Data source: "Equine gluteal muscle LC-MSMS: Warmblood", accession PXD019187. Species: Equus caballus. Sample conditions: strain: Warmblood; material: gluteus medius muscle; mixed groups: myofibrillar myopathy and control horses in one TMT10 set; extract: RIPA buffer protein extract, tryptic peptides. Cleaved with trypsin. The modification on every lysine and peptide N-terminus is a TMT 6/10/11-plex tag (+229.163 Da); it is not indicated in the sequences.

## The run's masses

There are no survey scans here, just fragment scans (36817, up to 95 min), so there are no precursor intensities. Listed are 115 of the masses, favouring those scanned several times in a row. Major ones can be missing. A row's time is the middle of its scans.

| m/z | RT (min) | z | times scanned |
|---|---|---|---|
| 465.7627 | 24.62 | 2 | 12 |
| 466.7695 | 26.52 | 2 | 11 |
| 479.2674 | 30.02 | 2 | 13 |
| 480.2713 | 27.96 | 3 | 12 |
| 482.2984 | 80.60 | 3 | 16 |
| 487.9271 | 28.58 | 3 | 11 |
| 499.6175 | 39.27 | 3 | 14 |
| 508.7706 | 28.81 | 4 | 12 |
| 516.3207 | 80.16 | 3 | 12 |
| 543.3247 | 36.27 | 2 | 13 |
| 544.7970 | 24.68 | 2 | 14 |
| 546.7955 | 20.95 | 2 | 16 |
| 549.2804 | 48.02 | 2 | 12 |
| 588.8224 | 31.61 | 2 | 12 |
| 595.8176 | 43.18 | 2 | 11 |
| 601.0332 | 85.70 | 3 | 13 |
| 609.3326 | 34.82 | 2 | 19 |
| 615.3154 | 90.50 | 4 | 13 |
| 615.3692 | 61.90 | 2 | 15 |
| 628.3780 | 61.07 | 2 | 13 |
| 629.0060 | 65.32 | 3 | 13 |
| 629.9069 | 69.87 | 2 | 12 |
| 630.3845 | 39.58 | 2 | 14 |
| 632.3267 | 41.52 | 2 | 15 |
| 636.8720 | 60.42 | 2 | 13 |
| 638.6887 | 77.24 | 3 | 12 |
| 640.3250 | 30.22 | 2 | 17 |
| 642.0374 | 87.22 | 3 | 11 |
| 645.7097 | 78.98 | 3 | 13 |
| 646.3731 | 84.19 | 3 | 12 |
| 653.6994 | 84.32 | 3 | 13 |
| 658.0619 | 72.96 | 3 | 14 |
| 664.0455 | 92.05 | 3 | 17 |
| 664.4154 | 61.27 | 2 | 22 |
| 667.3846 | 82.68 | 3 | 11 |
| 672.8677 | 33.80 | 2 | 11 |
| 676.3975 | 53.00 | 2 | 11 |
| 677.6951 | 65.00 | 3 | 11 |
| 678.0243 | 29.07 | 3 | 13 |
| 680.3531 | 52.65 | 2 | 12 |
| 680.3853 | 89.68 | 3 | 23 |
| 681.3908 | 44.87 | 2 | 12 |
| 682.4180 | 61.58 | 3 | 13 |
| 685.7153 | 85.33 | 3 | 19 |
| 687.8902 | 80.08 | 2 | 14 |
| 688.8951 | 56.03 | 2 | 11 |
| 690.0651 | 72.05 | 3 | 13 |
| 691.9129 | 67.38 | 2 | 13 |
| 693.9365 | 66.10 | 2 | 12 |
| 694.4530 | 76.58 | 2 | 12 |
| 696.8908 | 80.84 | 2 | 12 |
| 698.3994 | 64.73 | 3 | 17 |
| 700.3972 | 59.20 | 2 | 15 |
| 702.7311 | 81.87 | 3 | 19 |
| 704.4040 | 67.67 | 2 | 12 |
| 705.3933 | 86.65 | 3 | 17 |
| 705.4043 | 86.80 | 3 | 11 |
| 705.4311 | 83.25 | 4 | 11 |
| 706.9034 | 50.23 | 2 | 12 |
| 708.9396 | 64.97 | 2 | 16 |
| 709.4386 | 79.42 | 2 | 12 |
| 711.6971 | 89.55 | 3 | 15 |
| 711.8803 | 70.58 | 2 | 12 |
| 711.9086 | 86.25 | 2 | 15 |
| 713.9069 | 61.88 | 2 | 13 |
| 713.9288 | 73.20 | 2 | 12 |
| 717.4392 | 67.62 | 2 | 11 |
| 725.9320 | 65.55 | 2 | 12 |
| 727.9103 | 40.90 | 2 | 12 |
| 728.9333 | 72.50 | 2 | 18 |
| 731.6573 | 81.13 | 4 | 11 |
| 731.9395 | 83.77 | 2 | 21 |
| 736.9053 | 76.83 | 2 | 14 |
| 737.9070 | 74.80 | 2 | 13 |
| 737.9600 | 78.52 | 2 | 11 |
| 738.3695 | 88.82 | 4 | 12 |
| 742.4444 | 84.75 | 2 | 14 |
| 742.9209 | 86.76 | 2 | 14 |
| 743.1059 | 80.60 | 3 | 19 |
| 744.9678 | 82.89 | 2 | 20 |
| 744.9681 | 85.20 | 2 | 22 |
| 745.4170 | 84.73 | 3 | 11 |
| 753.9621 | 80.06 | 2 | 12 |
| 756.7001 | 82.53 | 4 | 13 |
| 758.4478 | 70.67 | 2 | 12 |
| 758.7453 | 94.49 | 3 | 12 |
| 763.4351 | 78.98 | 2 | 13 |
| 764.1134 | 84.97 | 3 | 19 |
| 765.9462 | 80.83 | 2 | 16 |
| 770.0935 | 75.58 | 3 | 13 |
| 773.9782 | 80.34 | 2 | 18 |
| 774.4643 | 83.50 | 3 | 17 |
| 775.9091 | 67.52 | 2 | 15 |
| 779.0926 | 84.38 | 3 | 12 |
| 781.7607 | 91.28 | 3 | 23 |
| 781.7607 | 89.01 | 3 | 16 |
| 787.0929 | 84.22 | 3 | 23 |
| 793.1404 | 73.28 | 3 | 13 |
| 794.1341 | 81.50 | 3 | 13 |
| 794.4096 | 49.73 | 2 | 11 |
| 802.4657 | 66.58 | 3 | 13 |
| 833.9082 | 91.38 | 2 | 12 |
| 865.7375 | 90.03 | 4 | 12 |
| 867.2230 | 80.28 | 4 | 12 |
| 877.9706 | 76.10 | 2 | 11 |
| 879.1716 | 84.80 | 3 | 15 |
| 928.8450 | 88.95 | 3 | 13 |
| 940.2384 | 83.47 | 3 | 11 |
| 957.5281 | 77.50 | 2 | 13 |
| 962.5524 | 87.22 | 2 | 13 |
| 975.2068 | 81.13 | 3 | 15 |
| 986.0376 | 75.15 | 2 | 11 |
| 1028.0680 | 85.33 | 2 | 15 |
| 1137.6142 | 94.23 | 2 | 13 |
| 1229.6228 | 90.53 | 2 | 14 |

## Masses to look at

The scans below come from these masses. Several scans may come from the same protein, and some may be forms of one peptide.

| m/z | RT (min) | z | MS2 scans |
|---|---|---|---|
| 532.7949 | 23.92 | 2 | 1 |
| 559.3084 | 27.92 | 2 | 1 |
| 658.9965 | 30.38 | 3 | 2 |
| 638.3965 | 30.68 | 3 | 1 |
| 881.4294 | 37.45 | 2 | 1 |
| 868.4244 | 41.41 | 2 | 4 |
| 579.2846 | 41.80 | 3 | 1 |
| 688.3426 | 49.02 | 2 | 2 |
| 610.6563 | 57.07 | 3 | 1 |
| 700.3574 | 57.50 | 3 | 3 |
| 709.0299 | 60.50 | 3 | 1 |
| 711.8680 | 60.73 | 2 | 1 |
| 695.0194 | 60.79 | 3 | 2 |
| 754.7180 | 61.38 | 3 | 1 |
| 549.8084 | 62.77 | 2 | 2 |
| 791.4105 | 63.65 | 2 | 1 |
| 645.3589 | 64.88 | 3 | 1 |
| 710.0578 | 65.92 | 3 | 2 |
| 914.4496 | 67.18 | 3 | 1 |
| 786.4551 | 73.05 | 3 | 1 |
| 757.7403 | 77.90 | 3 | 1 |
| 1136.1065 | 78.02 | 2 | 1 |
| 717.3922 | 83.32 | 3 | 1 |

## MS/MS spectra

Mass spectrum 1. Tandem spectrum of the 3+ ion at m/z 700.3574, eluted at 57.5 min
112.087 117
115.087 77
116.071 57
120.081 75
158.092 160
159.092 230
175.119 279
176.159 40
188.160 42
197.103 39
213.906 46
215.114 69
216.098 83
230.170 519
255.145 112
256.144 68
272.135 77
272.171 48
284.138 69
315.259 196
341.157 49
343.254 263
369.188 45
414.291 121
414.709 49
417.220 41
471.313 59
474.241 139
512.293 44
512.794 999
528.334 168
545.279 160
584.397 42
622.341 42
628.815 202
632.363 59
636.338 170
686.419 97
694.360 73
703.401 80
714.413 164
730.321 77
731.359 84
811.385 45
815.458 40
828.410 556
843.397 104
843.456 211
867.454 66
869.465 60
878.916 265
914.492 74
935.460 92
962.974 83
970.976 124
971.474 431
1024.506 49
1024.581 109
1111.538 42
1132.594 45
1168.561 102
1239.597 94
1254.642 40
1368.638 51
Peak identities:
ion	m/z
immonium R-NH3	112.087
y1-NH3	158.092
immonium W	159.092
y1	175.119
y2-NH3	215.114
internal AGS	216.098
tag ion	230.170
internal PW-CO	256.144
y3-NH3	272.135
internal PW	284.138
a1	315.259
b1	343.254
b2	414.291
y9^2	414.709
y5	417.220
b3	471.313
y6	474.241
b4	528.334
y7	545.279
y14^2	628.815
b11^2	636.338
a5	686.419
precursor-H2O^3	694.360
b5	714.413
y8	731.359
y9-NH3	811.385
a6	815.458
y9	828.410
y18^2	843.397
b6	843.456
y19^2	878.916
b7	914.492
y11-NH3	1024.506
y12-NH3	1111.538
y13-NH3	1168.561
y14-NH3	1239.597
b11-NH3	1254.642
y15-NH3	1368.638
Likeliest peptide: LAGGWEAGSGRPWAGGAGGR, secure, 99%
Protein: Immunoglobulin-like and fibronectin type III domain-containing protein 1 (A0A3Q2HDI2)

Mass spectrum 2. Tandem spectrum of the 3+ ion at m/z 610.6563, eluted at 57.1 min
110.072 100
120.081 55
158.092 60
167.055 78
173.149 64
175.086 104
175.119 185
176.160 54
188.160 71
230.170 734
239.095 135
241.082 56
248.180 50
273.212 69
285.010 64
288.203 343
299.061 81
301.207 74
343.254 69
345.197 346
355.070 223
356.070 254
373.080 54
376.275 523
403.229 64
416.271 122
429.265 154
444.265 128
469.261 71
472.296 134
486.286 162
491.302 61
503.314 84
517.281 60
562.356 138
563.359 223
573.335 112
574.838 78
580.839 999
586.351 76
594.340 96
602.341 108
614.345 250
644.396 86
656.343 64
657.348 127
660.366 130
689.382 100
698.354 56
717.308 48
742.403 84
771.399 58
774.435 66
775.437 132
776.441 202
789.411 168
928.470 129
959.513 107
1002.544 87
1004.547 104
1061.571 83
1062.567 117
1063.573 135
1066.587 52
Peak identities:
ion	m/z
y1-NH3	158.092
y1	175.119
tag ion	230.170
a1	273.212
y2	288.203
b1	301.207
y3	403.229
b2	429.265
b3-NH3	469.261
b3	486.286
y5	573.335
a4	586.351
b4	614.345
y6	660.366
b5	742.403
y7-H2O	771.399
y7	789.411
b7	928.470
y9	959.513
Likeliest peptide: AQGQQEGLESGLDLR, secure, 99%
Protein: Immunoglobulin-like and fibronectin type III domain-containing protein 1 (A0A3Q2HDI2)

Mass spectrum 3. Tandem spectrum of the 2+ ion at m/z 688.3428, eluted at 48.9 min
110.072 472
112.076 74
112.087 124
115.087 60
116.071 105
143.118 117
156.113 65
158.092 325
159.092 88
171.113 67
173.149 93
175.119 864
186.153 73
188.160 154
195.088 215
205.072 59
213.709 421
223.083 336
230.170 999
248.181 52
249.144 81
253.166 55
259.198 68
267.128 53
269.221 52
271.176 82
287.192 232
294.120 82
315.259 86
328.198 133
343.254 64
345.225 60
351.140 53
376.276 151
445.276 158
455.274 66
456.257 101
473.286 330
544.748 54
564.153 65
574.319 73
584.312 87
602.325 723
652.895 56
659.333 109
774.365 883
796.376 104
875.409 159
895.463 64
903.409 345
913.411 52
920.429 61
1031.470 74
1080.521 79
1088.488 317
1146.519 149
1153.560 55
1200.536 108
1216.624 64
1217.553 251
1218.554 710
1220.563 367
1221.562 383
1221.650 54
Peak identities:
ion	m/z
immonium R-NH3	112.087
internal GL-CO	143.118
y1-NH3	158.092
immonium W	159.092
internal GL	171.113
y1	175.119
tag ion	230.170
a1	259.198
y2-NH3	271.176
b1	287.192
y3-NH3	328.198
y3	345.225
a2	445.276
y4-H2O	455.274
y4-NH3	456.257
a3	574.319
b3-H2O	584.312
b3	602.325
b4	659.333
b5	774.365
a6	875.409
b6	903.409
b7	1031.470
b8	1088.488
Likeliest peptide: GWEGDEQGLR, secure, 99%
Protein: Immunoglobulin-like and fibronectin type III domain-containing protein 1 (A0A3Q2HDI2)

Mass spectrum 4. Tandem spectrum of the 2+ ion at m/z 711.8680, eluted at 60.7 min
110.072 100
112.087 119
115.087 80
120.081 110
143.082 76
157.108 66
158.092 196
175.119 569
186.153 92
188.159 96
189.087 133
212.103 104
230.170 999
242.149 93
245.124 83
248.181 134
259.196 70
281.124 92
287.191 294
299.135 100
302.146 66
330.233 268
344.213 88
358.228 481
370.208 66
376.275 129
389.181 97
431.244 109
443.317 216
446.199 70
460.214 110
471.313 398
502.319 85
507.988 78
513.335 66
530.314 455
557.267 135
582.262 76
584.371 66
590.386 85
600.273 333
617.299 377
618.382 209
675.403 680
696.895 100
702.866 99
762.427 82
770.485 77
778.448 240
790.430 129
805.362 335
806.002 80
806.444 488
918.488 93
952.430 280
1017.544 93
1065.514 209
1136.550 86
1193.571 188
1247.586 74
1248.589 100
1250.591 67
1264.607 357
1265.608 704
Peak identities:
ion	m/z
immonium R-NH3	112.087
immonium F	120.081
y1-H2O	157.108
y1-NH3	158.092
y1	175.119
internal PGG	212.103
tag ion	230.170
y2-NH3	245.124
a1	259.196
b1	287.191
internal PGGS	299.135
y3-NH3	302.146
a2	330.233
b2	358.228
y4-NH3	389.181
a3	443.317
y5-NH3	446.199
b3	471.313
a4	590.386
y7-NH3	600.273
y7	617.299
b4	618.382
b5	675.403
precursor-H2O^2	702.866
a6	778.448
y9	805.362
b6	806.444
y10	952.430
b9	1017.544
y11	1065.514
y12	1136.550
Likeliest peptide: GALFGMPGGSGSR, secure, 99%
Protein: Ubiquitin carboxyl-terminal hydrolase (USP13, F7AWD8)

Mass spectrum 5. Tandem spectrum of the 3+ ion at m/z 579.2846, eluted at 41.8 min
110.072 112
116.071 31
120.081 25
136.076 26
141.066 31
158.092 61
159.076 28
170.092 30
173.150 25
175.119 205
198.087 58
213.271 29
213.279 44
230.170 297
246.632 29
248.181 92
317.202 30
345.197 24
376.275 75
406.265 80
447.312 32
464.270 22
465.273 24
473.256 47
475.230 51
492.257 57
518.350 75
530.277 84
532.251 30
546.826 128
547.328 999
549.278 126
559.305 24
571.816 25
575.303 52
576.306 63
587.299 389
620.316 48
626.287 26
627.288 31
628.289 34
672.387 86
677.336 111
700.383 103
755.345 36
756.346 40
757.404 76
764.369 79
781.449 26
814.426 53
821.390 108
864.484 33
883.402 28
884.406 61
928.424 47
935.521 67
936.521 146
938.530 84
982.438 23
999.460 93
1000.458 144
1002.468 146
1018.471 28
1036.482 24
Peak identities:
ion	m/z
immonium Y	136.076
y1-NH3	158.092
y1	175.119
tag ion	230.170
y4^2	246.632
a1	317.202
b1	345.197
b3	473.256
y4-NH3	475.230
y4	492.257
b4	530.277
y5-NH3	532.251
y5	549.278
a5	559.305
b5	587.299
y6	620.316
a6	672.387
y7	677.336
b6	700.383
b7	757.404
y8	764.369
b8	814.426
y9	821.390
y12-H2O	1018.471
y12	1036.482
Likeliest peptide: DGAGGLGGTGSGAGPGYR, secure, 99%
Protein: a variant or close relative of Immunoglobulin-like and fibronectin type III domain-containing protein 1 (A0A3Q2HDI2)

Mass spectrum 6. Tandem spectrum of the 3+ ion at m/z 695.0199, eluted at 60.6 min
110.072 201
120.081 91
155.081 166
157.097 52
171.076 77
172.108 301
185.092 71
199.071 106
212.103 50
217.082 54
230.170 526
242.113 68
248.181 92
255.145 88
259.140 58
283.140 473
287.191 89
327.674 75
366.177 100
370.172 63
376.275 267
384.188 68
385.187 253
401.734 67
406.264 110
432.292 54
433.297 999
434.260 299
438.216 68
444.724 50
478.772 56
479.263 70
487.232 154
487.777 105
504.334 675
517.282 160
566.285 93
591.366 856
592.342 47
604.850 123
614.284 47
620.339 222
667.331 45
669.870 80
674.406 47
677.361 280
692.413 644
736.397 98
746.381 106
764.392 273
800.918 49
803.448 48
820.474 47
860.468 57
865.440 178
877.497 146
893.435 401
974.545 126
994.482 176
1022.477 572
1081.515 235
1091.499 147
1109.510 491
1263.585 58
Peak identities:
ion	m/z
immonium F	120.081
internal PG	155.081
internal SP-CO	157.097
internal SP	185.092
internal SE-H2O	199.071
internal SE	217.082
tag ion	230.170
internal SPG	242.113
internal PGQ	283.140
b1	287.191
internal SPGQ	370.172
y1	376.275
internal PGQT	384.188
y6-H2O^2	401.734
a2	406.264
y2	433.297
b2	434.260
y8-H2O^2	478.772
y8-NH3^2	479.263
y8^2	487.777
y3	504.334
y4	591.366
a3	592.342
b3	620.339
y5-H2O	674.406
b4	677.361
y5	692.413
a5	736.397
b5-H2O	746.381
b5	764.392
y6-NH3	803.448
y6	820.474
y7-NH3	860.468
a6	865.440
y7	877.497
b6	893.435
y8	974.545
a7	994.482
b7	1022.477
a8	1081.515
b8-H2O	1091.499
b8	1109.510
b10	1263.585
Likeliest peptide: GFWGSEESPGQTSAGK, secure, 99%
Protein: Immunoglobulin-like and fibronectin type III domain-containing protein 1 (A0A3Q2HDI2)

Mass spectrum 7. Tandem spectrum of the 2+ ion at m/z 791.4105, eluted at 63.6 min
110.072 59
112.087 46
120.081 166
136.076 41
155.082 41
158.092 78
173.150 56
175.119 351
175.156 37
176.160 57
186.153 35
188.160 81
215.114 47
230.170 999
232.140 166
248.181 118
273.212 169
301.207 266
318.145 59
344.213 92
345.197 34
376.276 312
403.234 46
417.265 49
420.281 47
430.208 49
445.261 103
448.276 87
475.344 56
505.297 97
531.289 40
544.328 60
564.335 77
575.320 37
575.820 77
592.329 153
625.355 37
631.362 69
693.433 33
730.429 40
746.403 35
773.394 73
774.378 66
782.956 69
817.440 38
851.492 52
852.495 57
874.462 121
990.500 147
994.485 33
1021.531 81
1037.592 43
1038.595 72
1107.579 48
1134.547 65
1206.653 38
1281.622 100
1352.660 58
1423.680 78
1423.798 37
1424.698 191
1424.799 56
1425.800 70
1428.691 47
Peak identities:
ion	m/z
immonium R-NH3	112.087
immonium F	120.081
y1-NH3	158.092
y1	175.119
y2-NH3	215.114
tag ion	230.170
y2	232.140
a1	273.212
b1	301.207
a2	420.281
y4-H2O	430.208
b2	448.276
b3	505.297
a4	564.335
b4	592.329
b6	746.403
b7	817.440
b8	874.462
y10	990.500
b9	1021.531
y12	1134.547
y13	1281.622
Likeliest peptide: AFGSPGAGFISEGR, secure, 99%
Protein: protein-ribulosamine 3-kinase (FN3KRP, F6UZE0)

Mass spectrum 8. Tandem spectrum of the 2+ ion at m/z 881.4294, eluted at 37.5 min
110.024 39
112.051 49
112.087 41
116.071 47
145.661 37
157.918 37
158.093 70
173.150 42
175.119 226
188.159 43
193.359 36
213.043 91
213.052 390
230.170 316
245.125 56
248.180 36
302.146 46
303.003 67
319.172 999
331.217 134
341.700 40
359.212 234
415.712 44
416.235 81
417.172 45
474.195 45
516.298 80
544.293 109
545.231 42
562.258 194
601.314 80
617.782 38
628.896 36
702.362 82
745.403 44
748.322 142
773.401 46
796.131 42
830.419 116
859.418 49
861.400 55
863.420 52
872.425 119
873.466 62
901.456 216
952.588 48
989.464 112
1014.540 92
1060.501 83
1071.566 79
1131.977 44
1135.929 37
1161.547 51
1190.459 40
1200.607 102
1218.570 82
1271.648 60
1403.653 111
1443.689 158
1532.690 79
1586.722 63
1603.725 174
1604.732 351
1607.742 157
Peak identities:
ion	m/z
immonium R-NH3	112.087
y1-NH3	158.093
y1	175.119
tag ion	230.170
y2-NH3	245.125
y3-NH3	302.146
y3	319.172
a1	331.217
b1	359.212
b2	416.235
y4-NH3	417.172
y5-NH3	474.195
a3	516.298
b3	544.293
y6-NH3	545.231
y6	562.258
b4	601.314
b5	702.362
a6	745.403
y8	748.322
b6	773.401
b7	830.419
y9	861.400
precursor-H2O^2	872.425
a8	873.466
b8	901.456
y11	989.464
b9	1014.540
y12	1060.501
b10	1071.566
y13	1161.547
b11	1200.607
y14	1218.570
b12	1271.648
y16	1403.653
b14	1443.689
Likeliest peptide: EGQGTAGALGEAGDGSR, secure, 99%
Protein: Immunoglobulin-like and fibronectin type III domain-containing protein 1 (A0A3Q2HDI2)

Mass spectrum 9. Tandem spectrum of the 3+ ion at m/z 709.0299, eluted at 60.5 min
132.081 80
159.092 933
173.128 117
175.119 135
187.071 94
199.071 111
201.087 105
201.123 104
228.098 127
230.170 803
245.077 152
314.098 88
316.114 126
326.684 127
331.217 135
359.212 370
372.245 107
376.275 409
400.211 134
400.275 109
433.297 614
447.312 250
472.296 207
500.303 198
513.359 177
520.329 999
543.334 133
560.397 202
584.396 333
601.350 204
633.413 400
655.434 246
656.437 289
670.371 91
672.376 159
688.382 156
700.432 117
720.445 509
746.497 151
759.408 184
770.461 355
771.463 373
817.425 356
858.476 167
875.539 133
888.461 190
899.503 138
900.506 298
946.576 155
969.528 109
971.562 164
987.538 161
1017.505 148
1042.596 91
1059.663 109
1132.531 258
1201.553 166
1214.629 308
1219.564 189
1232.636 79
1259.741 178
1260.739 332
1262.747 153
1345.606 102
Peak identities:
ion	m/z
immonium W	159.092
internal SL-CO	173.128
internal EA	201.087
internal SL	201.123
tag ion	230.170
internal ED	245.077
internal AED	316.114
b2	372.245
y1	376.275
y2	433.297
b3	500.303
y3	520.329
b4	601.350
y4	633.413
b5-H2O	670.371
b5	688.382
y5	720.445
b6	817.425
b7	888.461
b8	1017.505
b9	1132.531
b10-H2O	1201.553
b10	1219.564
Likeliest peptide: AAQTSEAEDSWSLSGK, secure, 99%
Protein: Immunoglobulin-like and fibronectin type III domain-containing protein 1 (A0A3Q2HDI2)
Probable co-eluting peptide: ELAESVIAK/2 at m/z 709.43, with y2 447.312, b2 472.296, b3 543.334, y3 560.397, b4 672.376, y5 746.497, b5 759.408, b6 858.476, y6 875.539, y7 946.576, b7 971.562, b8 1042.596, y8 1059.663

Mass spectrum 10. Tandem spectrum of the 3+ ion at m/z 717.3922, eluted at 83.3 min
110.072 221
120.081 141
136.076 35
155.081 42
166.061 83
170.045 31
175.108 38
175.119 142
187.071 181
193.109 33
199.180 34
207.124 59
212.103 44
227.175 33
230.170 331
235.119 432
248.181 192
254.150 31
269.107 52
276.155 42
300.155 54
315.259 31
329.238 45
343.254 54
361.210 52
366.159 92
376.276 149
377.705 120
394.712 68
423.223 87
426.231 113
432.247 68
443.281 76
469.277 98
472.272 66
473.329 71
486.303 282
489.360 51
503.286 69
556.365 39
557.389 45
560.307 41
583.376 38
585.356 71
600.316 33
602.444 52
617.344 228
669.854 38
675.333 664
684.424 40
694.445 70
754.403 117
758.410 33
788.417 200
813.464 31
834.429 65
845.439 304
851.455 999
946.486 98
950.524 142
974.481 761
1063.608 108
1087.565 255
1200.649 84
Peak identities:
ion	m/z
immonium H	110.072
y1	175.119
internal GE	187.071
internal LL-CO	199.180
internal PH-CO	207.124
internal LL	227.175
tag ion	230.170
internal PH	235.119
internal HM	269.107
internal IGE	300.155
b1	361.210
internal PHM	366.159
y6^2	377.705
y7^2	426.231
b2	432.247
y4-NH3	469.277
y4	486.303
b3	503.286
b4	560.307
y5-NH3	600.316
y5	617.344
b5	675.333
y6	754.403
b13-H2O^2	758.410
b6	788.417
y7-NH3	834.429
b7	845.439
y7	851.455
a8	946.486
y8	950.524
b8	974.481
y9	1063.608
b9	1087.565
b10	1200.649
Likeliest peptide: MAAGDIGELLVPHMPTIR, secure, 99%
Protein: Ubiquitin carboxyl-terminal hydrolase (USP13, F7AWD8)

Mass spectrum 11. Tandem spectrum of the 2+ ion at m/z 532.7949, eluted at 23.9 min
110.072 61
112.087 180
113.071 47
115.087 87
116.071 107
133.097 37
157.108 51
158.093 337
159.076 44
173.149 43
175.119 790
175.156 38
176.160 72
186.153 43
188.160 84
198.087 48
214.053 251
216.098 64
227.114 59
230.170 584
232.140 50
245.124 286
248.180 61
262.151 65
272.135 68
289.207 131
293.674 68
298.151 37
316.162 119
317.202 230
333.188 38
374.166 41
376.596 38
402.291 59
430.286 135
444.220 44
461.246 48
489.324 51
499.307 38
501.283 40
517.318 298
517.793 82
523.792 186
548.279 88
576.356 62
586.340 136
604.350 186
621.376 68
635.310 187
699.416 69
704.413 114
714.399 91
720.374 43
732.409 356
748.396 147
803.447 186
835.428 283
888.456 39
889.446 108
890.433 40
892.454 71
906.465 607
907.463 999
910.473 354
Peak identities:
ion	m/z
immonium R-NH3	112.087
y1-H2O	157.108
y1-NH3	158.093
internal AS	159.076
y1	175.119
internal SQ-H2O	198.087
internal SQ	216.098
tag ion	230.170
y2-NH3	245.124
y2	262.151
a1	289.207
y3-NH3	316.162
b1	317.202
y3	333.188
internal SSQA	374.166
a2	402.291
b2	430.286
y4-NH3	444.220
y4	461.246
a3	489.324
b3-H2O	499.307
b3	517.318
precursor-H2O^2	523.792
y5	548.279
a4	576.356
b4-H2O	586.340
b4	604.350
y6	635.310
a5	704.413
b5-H2O	714.399
b5	732.409
y7	748.396
b6	803.447
Likeliest peptide: SLSSQASR, secure, 99%
Protein: protein-ribulosamine 3-kinase (FN3KRP, F6UZE0)

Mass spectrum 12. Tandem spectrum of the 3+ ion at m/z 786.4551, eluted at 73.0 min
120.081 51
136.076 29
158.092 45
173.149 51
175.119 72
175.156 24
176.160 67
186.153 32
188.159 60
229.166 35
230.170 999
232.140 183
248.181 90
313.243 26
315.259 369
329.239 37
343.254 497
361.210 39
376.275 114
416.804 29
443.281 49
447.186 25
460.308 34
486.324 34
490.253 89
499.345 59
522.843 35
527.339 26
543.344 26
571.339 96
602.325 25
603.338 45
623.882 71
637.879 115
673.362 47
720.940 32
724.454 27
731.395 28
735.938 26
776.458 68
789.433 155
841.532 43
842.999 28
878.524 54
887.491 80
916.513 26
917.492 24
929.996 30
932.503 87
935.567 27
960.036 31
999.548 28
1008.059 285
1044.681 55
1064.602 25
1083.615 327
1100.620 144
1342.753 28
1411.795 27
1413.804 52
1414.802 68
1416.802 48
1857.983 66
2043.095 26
Peak identities:
ion	m/z
immonium F	120.081
y1-NH3	158.092
y1	175.119
tag ion	230.170
y2	232.140
a1	315.259
b1	343.254
internal PSFD	447.186
internal QK	486.324
a3	499.345
b3	527.339
y5	602.325
b7^2	637.879
y6	673.362
y11^2	720.940
b9^2	735.938
y12-NH3^2	776.458
b5	789.433
b11^2	842.999
b12^2	878.524
y8	887.491
b6	917.492
internal PSFDQK	932.503
y16-NH3^2	999.548
y16^2	1008.059
y10	1083.615
Likeliest peptide: LPSFDQKPVTLALQEGR, secure, 99%
Protein: Immunoglobulin-like and fibronectin type III domain-containing protein 1 (A0A3Q2HDI2)

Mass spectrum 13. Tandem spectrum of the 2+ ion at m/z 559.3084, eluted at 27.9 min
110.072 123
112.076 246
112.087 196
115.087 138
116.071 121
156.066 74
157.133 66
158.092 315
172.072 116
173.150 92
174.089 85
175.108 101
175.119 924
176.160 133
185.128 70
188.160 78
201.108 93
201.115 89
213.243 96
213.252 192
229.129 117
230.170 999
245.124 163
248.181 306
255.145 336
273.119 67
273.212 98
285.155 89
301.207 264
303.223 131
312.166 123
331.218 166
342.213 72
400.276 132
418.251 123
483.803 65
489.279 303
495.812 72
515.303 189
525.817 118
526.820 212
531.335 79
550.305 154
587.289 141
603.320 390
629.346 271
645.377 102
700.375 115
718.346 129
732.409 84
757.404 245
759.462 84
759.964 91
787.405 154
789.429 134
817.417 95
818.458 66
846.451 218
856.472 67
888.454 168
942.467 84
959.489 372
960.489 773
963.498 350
Peak identities:
ion	m/z
immonium R-NH3	112.087
y1-NH3	158.092
y1	175.119
tag ion	230.170
y2-NH3	255.145
a1	303.223
y3-NH3	312.166
b1	331.218
b2	418.251
b3	531.335
precursor-H2O^2	550.305
y7	587.289
b5	645.377
y8	700.375
b6	732.409
y9	787.405
b7	789.429
a8	818.458
b8	846.451
Likeliest peptide: TSLGGSGGPR, secure, 99%
Protein: Immunoglobulin-like and fibronectin type III domain-containing protein 1 (A0A3Q2HDI2)

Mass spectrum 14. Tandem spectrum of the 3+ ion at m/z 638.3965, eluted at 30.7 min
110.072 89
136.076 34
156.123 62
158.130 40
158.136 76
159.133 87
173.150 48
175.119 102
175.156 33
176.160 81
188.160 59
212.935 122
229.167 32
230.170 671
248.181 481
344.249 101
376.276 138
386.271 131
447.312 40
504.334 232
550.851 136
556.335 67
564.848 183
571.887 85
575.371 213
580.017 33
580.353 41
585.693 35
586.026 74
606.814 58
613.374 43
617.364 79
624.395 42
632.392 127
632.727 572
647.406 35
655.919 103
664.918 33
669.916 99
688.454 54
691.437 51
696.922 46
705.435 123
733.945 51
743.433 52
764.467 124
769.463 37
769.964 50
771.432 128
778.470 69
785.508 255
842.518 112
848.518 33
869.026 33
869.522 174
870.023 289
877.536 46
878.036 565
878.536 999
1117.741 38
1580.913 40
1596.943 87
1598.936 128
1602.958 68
Peak identities:
ion	m/z
tag ion	230.170
y1	376.276
b1	386.271
y2	447.312
y3	504.334
b6-NH3^2	556.335
b6^2	564.848
y7^2	571.887
y4	575.371
b7^2	613.374
precursor-H2O^3	632.392
precursor-NH3^3	632.727
y9-H2O^2	655.919
y9^2	664.918
b8^2	669.916
y5	688.454
b9-NH3^2	696.922
b9^2	705.435
b10^2	733.945
a5	743.433
y11^2	764.467
b11^2	769.463
b11^2 13C	769.964
b5	771.432
y6	785.508
Likeliest peptide: RAQGEKPLAGAK, secure, 99%
Protein: Adenosylhomocysteinase like 1 (AHCYL1, A0A3Q2LCZ6)

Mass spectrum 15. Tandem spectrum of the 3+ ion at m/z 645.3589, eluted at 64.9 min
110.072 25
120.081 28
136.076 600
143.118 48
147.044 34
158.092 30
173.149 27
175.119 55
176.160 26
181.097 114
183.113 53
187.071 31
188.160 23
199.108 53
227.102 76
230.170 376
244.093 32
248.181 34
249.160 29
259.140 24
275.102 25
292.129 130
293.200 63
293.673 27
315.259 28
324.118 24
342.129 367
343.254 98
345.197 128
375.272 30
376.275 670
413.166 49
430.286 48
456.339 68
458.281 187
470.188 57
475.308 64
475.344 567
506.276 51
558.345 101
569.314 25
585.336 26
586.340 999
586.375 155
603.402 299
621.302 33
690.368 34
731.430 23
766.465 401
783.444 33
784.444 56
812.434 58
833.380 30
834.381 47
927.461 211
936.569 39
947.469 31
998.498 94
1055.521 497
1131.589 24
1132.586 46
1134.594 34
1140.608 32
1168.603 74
Peak identities:
ion	m/z
immonium Y	136.076
internal DA	187.071
internal PE-CO	199.108
internal PE	227.102
tag ion	230.170
internal DAG	244.093
internal YQ	292.129
internal PED-H2O	324.118
internal PED	342.129
b1	345.197
y1	376.275
internal PEDA	413.166
a2	430.286
b2	458.281
internal QPED	470.188
y2	475.344
a3	558.345
b3-NH3	569.314
b3	586.340
y3-NH3	586.375
y3	603.402
y4	766.465
a5	784.444
b5	812.434
b6	927.461
y6	936.569
b7	998.498
b8	1055.521
a9	1140.608
b9	1168.603
Likeliest peptide: DLQPEDAGIYQVK, secure, 99%
Protein: Immunoglobulin-like and fibronectin type III domain-containing protein 1 (A0A3Q2HDI2)
Probable co-eluting peptide: LIPDDVMTR/2 at m/z 644.86, with y1 175.119, b2 456.339, y4 506.276, y5 621.302, b5 783.444, y7 833.380

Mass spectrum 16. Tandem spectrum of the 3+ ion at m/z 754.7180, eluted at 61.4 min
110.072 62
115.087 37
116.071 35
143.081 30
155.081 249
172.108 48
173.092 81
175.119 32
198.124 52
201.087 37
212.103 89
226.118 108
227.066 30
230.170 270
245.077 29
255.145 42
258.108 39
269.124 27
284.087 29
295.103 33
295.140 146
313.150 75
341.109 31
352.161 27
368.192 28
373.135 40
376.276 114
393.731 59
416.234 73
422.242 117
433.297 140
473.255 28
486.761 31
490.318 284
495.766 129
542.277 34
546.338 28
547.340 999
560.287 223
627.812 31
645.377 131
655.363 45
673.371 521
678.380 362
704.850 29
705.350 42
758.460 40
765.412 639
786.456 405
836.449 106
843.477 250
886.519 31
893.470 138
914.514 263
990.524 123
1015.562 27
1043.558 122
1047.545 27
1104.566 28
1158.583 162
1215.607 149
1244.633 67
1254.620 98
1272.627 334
Peak identities:
ion	m/z
internal GP	155.081
internal AE-CO	173.092
internal AE	201.087
internal GGP	212.103
internal PGA	226.118
internal ED-H2O	227.066
tag ion	230.170
internal ED	245.077
internal GAE	258.108
internal GGPG	269.124
internal PGAS	313.150
internal GAED	373.135
y1	376.276
b2	416.234
y2	433.297
b3	473.255
y9-H2O^2	486.761
y3	490.318
y9^2	495.766
b4-H2O	542.277
y4	547.340
b4	560.287
a5	645.377
b5-H2O	655.363
b5	673.371
y5	678.380
a6	758.460
y6	765.412
b6	786.456
y7	836.449
b7	843.477
a8	886.519
y8	893.470
b8	914.514
y9	990.524
a9	1015.562
b9	1043.558
y10	1047.545
y11	1104.566
b10	1158.583
b11	1215.607
a12	1244.633
b12-H2O	1254.620
b12	1272.627
Likeliest peptide: GEGSLLGAEDGGPGASMGGGK, secure, 99%
Protein: Immunoglobulin-like and fibronectin type III domain-containing protein 1 (A0A3Q2HDI2)

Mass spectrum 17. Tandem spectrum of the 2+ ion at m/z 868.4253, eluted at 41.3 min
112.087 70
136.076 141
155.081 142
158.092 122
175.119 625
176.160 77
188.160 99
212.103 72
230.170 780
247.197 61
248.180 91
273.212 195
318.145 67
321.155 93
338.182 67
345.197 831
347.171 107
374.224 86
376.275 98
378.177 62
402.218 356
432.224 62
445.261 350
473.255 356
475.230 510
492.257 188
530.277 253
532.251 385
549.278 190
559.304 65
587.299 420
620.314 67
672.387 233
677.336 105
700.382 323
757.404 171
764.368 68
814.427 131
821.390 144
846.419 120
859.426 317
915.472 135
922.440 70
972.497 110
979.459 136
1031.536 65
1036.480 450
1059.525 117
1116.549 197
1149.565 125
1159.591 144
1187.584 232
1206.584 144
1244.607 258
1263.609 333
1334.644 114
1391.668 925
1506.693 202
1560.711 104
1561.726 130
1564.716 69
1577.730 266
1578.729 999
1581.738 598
The same neutral mass as scan 5, in a different charge state. Recurring here: scan 5's y1, y4, y5, y6, y7, y8, y9 and y12.
Peak identities:
ion	m/z
immonium R-NH3	112.087
immonium Y	136.076
internal GP	155.081
y1-NH3	158.092
y1	175.119
internal GPG	212.103
tag ion	230.170
internal PGY	318.145
y2-NH3	321.155
y2	338.182
b1	345.197
a2	374.224
y3-NH3	378.177
b2	402.218
a3	445.261
b3	473.255
y4-NH3	475.230
y4	492.257
b4	530.277
y5-NH3	532.251
y5	549.278
a5	559.304
b5	587.299
y6	620.314
a6	672.387
y7	677.336
b6	700.382
b7	757.404
y8	764.368
b8	814.427
y9	821.390
precursor-H2O^2	859.426
b9	915.472
y10	922.440
b10	972.497
y11	979.459
a11	1031.536
y12	1036.480
b11	1059.525
b12	1116.549
y13	1149.565
a13	1159.591
b13	1187.584
y14	1206.584
b14	1244.607
y15	1263.609
y16	1334.644
y17	1391.668
Likeliest peptide: DGAGGLGGTGSGAGPGYR, secure, 99%
Protein: a variant or close relative of Immunoglobulin-like and fibronectin type III domain-containing protein 1 (A0A3Q2HDI2)

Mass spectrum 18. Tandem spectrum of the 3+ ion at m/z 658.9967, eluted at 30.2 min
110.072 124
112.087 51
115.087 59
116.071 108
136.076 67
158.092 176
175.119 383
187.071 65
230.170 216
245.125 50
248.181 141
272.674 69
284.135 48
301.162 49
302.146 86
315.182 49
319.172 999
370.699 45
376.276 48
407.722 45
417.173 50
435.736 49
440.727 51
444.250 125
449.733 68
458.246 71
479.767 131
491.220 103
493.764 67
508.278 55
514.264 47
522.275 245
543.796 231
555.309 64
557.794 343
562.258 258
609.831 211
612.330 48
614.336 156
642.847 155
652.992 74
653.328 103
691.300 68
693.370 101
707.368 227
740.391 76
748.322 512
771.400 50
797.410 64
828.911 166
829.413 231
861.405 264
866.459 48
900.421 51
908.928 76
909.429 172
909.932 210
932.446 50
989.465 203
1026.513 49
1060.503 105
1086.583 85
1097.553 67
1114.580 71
Relative to scan 8, the neutral mass is about 213.12 Da heavier. The peaks in common include scan 8's y1, y3, y6, y8, y9, y11 and y12. Shifted by that mass: that scan's b8 to 1114.580 (b10 here).
Peak identities:
ion	m/z
immonium R-NH3	112.087
y1-NH3	158.092
y1	175.119
internal EG	187.071
tag ion	230.170
y2-NH3	245.125
y3-H2O	301.162
y3-NH3	302.146
b4^2	315.182
y3	319.172
b5-NH3^2	370.699
b6^2	407.722
y4-NH3	417.173
b7-NH3^2	449.733
b7^2	458.246
y5	491.220
b8^2	493.764
b9^2	522.275
b3-NH3	555.309
b10^2	557.794
y6	562.258
b4-NH3	612.330
b11^2	614.336
b12^2	642.847
precursor-H2O^3	652.992
precursor-NH3^3	653.328
y7	691.300
b13^2	707.368
b5-NH3	740.391
y8	748.322
b15^2	771.400
b6-NH3	797.410
b16^2	828.911
b16^2 13C	829.413
y9	861.405
y10	932.446
y11	989.465
b9-NH3	1026.513
y12	1060.503
a10	1086.583
b10-NH3	1097.553
b10	1114.580
Likeliest peptide: GREGQGTAGALGEAGDGSR, secure, 99%
Protein: Immunoglobulin-like and fibronectin type III domain-containing protein 1 (A0A3Q2HDI2)

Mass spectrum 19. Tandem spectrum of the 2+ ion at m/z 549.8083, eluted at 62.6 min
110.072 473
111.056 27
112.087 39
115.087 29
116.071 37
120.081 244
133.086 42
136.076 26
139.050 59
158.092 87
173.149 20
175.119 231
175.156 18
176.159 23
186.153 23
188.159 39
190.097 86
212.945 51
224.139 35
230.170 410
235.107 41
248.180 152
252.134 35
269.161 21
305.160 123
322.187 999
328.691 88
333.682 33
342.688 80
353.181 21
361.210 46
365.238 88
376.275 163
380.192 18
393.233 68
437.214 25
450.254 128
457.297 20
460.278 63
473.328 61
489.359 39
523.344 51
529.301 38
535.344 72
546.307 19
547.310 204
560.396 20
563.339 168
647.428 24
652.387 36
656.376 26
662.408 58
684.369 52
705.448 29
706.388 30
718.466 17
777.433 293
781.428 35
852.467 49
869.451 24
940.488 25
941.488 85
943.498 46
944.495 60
Peak identities:
ion	m/z
immonium R-NH3	112.087
immonium F	120.081
immonium Y	136.076
y1-NH3	158.092
y1	175.119
tag ion	230.170
y2-NH3	305.160
y2	322.187
a1	365.238
b1	393.233
y3	437.214
b2	450.254
a3	535.344
b3	563.339
b4	662.408
y6	706.388
b5	777.433
Likeliest peptide: YGIVDFR, secure, 99%
Protein: Immunoglobulin-like and fibronectin type III domain-containing protein 1 (A0A3Q2HDI2)
Probable co-eluting peptide: MVSHLAEEFK/3 at m/z 550.31, with y1 376.275, b2 460.278, y2 523.344, b3 547.310, y3 652.387, b4 684.369, y4 781.428, y5 852.467

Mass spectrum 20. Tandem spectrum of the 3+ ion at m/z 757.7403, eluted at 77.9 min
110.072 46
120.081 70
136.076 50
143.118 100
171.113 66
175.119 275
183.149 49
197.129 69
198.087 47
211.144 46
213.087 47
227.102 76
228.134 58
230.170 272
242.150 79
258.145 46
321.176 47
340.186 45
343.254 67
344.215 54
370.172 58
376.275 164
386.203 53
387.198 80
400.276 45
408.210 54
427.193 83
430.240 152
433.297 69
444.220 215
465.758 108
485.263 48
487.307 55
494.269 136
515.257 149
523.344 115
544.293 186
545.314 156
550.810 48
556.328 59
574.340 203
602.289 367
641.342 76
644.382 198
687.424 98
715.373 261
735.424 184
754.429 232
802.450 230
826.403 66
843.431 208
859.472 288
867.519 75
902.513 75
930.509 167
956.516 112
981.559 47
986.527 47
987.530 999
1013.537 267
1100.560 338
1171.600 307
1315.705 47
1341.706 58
Peak identities:
ion	m/z
internal GL-CO	143.118
internal GL	171.113
y1	175.119
internal PD	213.087
tag ion	230.170
internal LQ	242.150
internal SGL	258.145
b1	343.254
y3-NH3	370.172
internal SGLQ	386.203
y3	387.198
b2	400.276
y4-NH3	427.193
y4	444.220
b3	487.307
y5	515.257
b4-H2O	556.328
b4	574.340
y6	602.289
b5	687.424
y7	715.373
b6	802.450
y8-NH3	826.403
y8	843.431
b7	859.472
a8	902.513
b8	930.509
y9	956.516
b9	987.530
y10	1013.537
y11	1100.560
y12	1171.600
b13	1315.705
y14	1341.706
Likeliest peptide: IGSSLDGAGLASGLQLSAGPDR, secure, 99%
Protein: Immunoglobulin-like and fibronectin type III domain-containing protein 1 (A0A3Q2HDI2)

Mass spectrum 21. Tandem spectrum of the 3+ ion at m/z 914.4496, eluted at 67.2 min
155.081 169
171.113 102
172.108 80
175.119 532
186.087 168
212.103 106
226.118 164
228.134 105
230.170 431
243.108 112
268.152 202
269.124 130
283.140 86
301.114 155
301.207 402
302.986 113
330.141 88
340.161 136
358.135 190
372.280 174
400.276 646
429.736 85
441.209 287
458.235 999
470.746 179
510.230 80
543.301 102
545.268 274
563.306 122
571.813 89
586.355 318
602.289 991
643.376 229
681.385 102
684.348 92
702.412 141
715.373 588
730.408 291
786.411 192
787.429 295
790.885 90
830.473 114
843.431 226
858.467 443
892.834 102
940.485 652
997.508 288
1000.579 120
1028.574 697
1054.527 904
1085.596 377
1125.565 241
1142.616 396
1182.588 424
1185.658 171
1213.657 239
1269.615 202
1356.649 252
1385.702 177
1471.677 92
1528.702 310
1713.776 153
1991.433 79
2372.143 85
Peak identities:
ion	m/z
internal GP	155.081
internal GL	171.113
y1	175.119
internal GAG	186.087
internal GGP	212.103
internal PGA	226.118
internal GLG	228.134
tag ion	230.170
internal GGAG	243.108
internal GGPG	269.124
internal AGGP	283.140
internal GAGD	301.114
b1	301.207
a2	372.280
b2	400.276
y4-NH3	441.209
y4	458.235
y10^2	470.746
y5	545.268
b3	586.355
y6	602.289
b4	643.376
a5	702.412
y7	715.373
b5	730.408
y8	786.411
b6	787.429
a7	830.473
y9	843.431
b7	858.467
y10	940.485
y11	997.508
a9	1000.579
b9	1028.574
y12	1054.527
b10	1085.596
y13	1125.565
b11	1142.616
y14	1182.588
a12	1185.658
b12	1213.657
y15	1269.615
y16	1356.649
b14	1385.702
y17	1471.677
y18	1528.702
y21	1713.776
Likeliest peptide: AVWGSGAGLGGAGDSSGAGGPGALGSPGER, secure, 99%
Protein: Immunoglobulin-like and fibronectin type III domain-containing protein 1 (A0A3Q2HDI2)

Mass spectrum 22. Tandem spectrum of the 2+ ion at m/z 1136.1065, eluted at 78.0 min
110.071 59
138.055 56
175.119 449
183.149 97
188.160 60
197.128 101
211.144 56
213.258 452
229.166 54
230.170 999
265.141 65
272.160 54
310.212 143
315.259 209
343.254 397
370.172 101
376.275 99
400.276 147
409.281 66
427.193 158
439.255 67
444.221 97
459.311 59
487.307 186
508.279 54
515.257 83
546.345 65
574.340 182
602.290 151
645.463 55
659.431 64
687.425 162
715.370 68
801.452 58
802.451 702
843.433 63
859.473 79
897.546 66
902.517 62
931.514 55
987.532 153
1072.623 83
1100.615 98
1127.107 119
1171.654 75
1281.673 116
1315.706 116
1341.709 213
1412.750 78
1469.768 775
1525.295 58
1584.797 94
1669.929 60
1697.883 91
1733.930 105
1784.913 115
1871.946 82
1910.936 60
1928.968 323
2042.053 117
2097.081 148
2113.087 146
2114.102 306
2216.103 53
The same neutral mass as scan 20, in a different charge state and at about the same time. Shared peaks include scan 20's b13, y1, y4, y5, y6, y7, y8 and y14.
Peak identities:
ion	m/z
y1	175.119
tag ion	230.170
internal LAS	272.160
a1	315.259
b1	343.254
y3-NH3	370.172
b2	400.276
y4-NH3	427.193
y4	444.221
a3	459.311
b3	487.307
y5	515.257
a4	546.345
b4	574.340
y6	602.290
a5	659.431
b5	687.425
y7	715.370
b6	802.451
y8	843.433
b7	859.473
b9	987.532
a10	1072.623
b10	1100.615
precursor-H2O^2	1127.107
b11	1171.654
b13	1315.706
y14	1341.709
y15	1412.750
y16	1469.768
y17	1584.797
b16	1669.929
y18	1697.883
y19	1784.913
y20	1871.946
y21	1928.968
Likeliest peptide: IGSSLDGAGLASGLQLSAGPDR, secure, 99%
Protein: Immunoglobulin-like and fibronectin type III domain-containing protein 1 (A0A3Q2HDI2)

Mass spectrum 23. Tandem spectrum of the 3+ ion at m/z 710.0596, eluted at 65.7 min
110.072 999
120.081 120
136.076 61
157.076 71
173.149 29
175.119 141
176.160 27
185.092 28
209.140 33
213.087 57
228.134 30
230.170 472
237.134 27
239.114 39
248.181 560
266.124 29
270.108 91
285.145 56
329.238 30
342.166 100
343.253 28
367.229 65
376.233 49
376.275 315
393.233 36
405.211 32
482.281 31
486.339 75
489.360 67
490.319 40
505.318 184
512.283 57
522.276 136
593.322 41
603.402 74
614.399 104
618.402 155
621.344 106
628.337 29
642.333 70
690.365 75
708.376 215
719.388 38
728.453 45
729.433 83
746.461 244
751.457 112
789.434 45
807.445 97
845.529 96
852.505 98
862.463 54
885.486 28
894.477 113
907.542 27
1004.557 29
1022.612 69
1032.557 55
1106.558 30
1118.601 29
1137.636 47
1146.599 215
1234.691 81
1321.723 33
Peak identities:
ion	m/z
immonium H	110.072
immonium Y	136.076
y1	175.119
internal SP	185.092
internal PD	213.087
tag ion	230.170
internal TH	239.114
internal HQ	266.124
internal PDG	270.108
y6^2	376.233
b1	393.233
y4	486.339
b2	522.276
y5	614.399
b3	621.344
b4-H2O	690.365
b4	708.376
y6	751.457
b5-H2O	789.434
b5	807.445
y7	852.505
b6	894.477
y9	1022.612
b8	1106.558
y10	1137.636
y11	1234.691
y12	1321.723
Likeliest peptide: YEVSVSPDGLTHQLVVR, secure, 99%
Protein: Immunoglobulin-like and fibronectin type III domain-containing protein 1 (A0A3Q2HDI2)

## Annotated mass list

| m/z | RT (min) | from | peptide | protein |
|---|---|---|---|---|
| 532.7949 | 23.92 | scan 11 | SLSSQASR | FN3KRP |
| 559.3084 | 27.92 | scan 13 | TSLGGSGGPR | Immunoglobulin-like and fibronectin type III domain-containing protein 1 (A0A3Q2HDI2) |
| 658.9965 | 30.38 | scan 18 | GREGQGTAGALGEAGDGSR | Immunoglobulin-like and fibronectin type III domain-containing protein 1 (A0A3Q2HDI2) |
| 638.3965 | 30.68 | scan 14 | RAQGEKPLAGAK | AHCYL1 |
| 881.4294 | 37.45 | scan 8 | EGQGTAGALGEAGDGSR | Immunoglobulin-like and fibronectin type III domain-containing protein 1 (A0A3Q2HDI2) |
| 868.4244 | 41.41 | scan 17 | DGAGGLGGTGSGAGPGYR | a variant or close relative of Immunoglobulin-like and fibronectin type III domain-containing protein 1 (A0A3Q2HDI2) |
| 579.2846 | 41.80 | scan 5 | DGAGGLGGTGSGAGPGYR | a variant or close relative of Immunoglobulin-like and fibronectin type III domain-containing protein 1 (A0A3Q2HDI2) |
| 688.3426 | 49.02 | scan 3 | GWEGDEQGLR | Immunoglobulin-like and fibronectin type III domain-containing protein 1 (A0A3Q2HDI2) |
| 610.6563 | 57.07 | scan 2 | AQGQQEGLESGLDLR | Immunoglobulin-like and fibronectin type III domain-containing protein 1 (A0A3Q2HDI2) |
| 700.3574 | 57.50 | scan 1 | LAGGWEAGSGRPWAGGAGGR | Immunoglobulin-like and fibronectin type III domain-containing protein 1 (A0A3Q2HDI2) |
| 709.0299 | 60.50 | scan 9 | AAQTSEAEDSWSLSGK | Immunoglobulin-like and fibronectin type III domain-containing protein 1 (A0A3Q2HDI2) |
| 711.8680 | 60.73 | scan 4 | GALFGMPGGSGSR | USP13 |
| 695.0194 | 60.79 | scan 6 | GFWGSEESPGQTSAGK | Immunoglobulin-like and fibronectin type III domain-containing protein 1 (A0A3Q2HDI2) |
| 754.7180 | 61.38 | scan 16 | GEGSLLGAEDGGPGASMGGGK | Immunoglobulin-like and fibronectin type III domain-containing protein 1 (A0A3Q2HDI2) |
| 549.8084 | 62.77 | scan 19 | YGIVDFR | Immunoglobulin-like and fibronectin type III domain-containing protein 1 (A0A3Q2HDI2) |
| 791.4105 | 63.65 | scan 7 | AFGSPGAGFISEGR | FN3KRP |
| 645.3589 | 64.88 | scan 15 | DLQPEDAGIYQVK | Immunoglobulin-like and fibronectin type III domain-containing protein 1 (A0A3Q2HDI2) |
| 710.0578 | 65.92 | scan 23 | YEVSVSPDGLTHQLVVR | Immunoglobulin-like and fibronectin type III domain-containing protein 1 (A0A3Q2HDI2) |
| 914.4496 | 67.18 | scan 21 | AVWGSGAGLGGAGDSSGAGGPGALGSPGER | Immunoglobulin-like and fibronectin type III domain-containing protein 1 (A0A3Q2HDI2) |
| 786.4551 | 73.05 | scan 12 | LPSFDQKPVTLALQEGR | Immunoglobulin-like and fibronectin type III domain-containing protein 1 (A0A3Q2HDI2) |
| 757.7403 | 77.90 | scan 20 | IGSSLDGAGLASGLQLSAGPDR | Immunoglobulin-like and fibronectin type III domain-containing protein 1 (A0A3Q2HDI2) |
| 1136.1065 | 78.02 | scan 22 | IGSSLDGAGLASGLQLSAGPDR | Immunoglobulin-like and fibronectin type III domain-containing protein 1 (A0A3Q2HDI2) |
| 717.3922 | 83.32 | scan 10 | MAAGDIGELLVPHMPTIR | USP13 |

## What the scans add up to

- Scans 1, 2, 3, 5, 6, 8, 9, 12, 13, 15, 16, 17, 18, 19, 20, 21, 22 and 23: 16 peptides of Immunoglobulin-like and fibronectin type III domain-containing protein 1 (A0A3Q2HDI2) or of its close relatives.
- Scans 4 and 10: 2 peptides of Ubiquitin carboxyl-terminal hydrolase (USP13, F7AWD8). These scans cover residues 5-17 and 19-36 of its 863 residues.
- Scans 7 and 11: 2 peptides of protein-ribulosamine 3-kinase (FN3KRP, F6UZE0). These scans cover residues 16-29 and 95-102 of its 309 residues.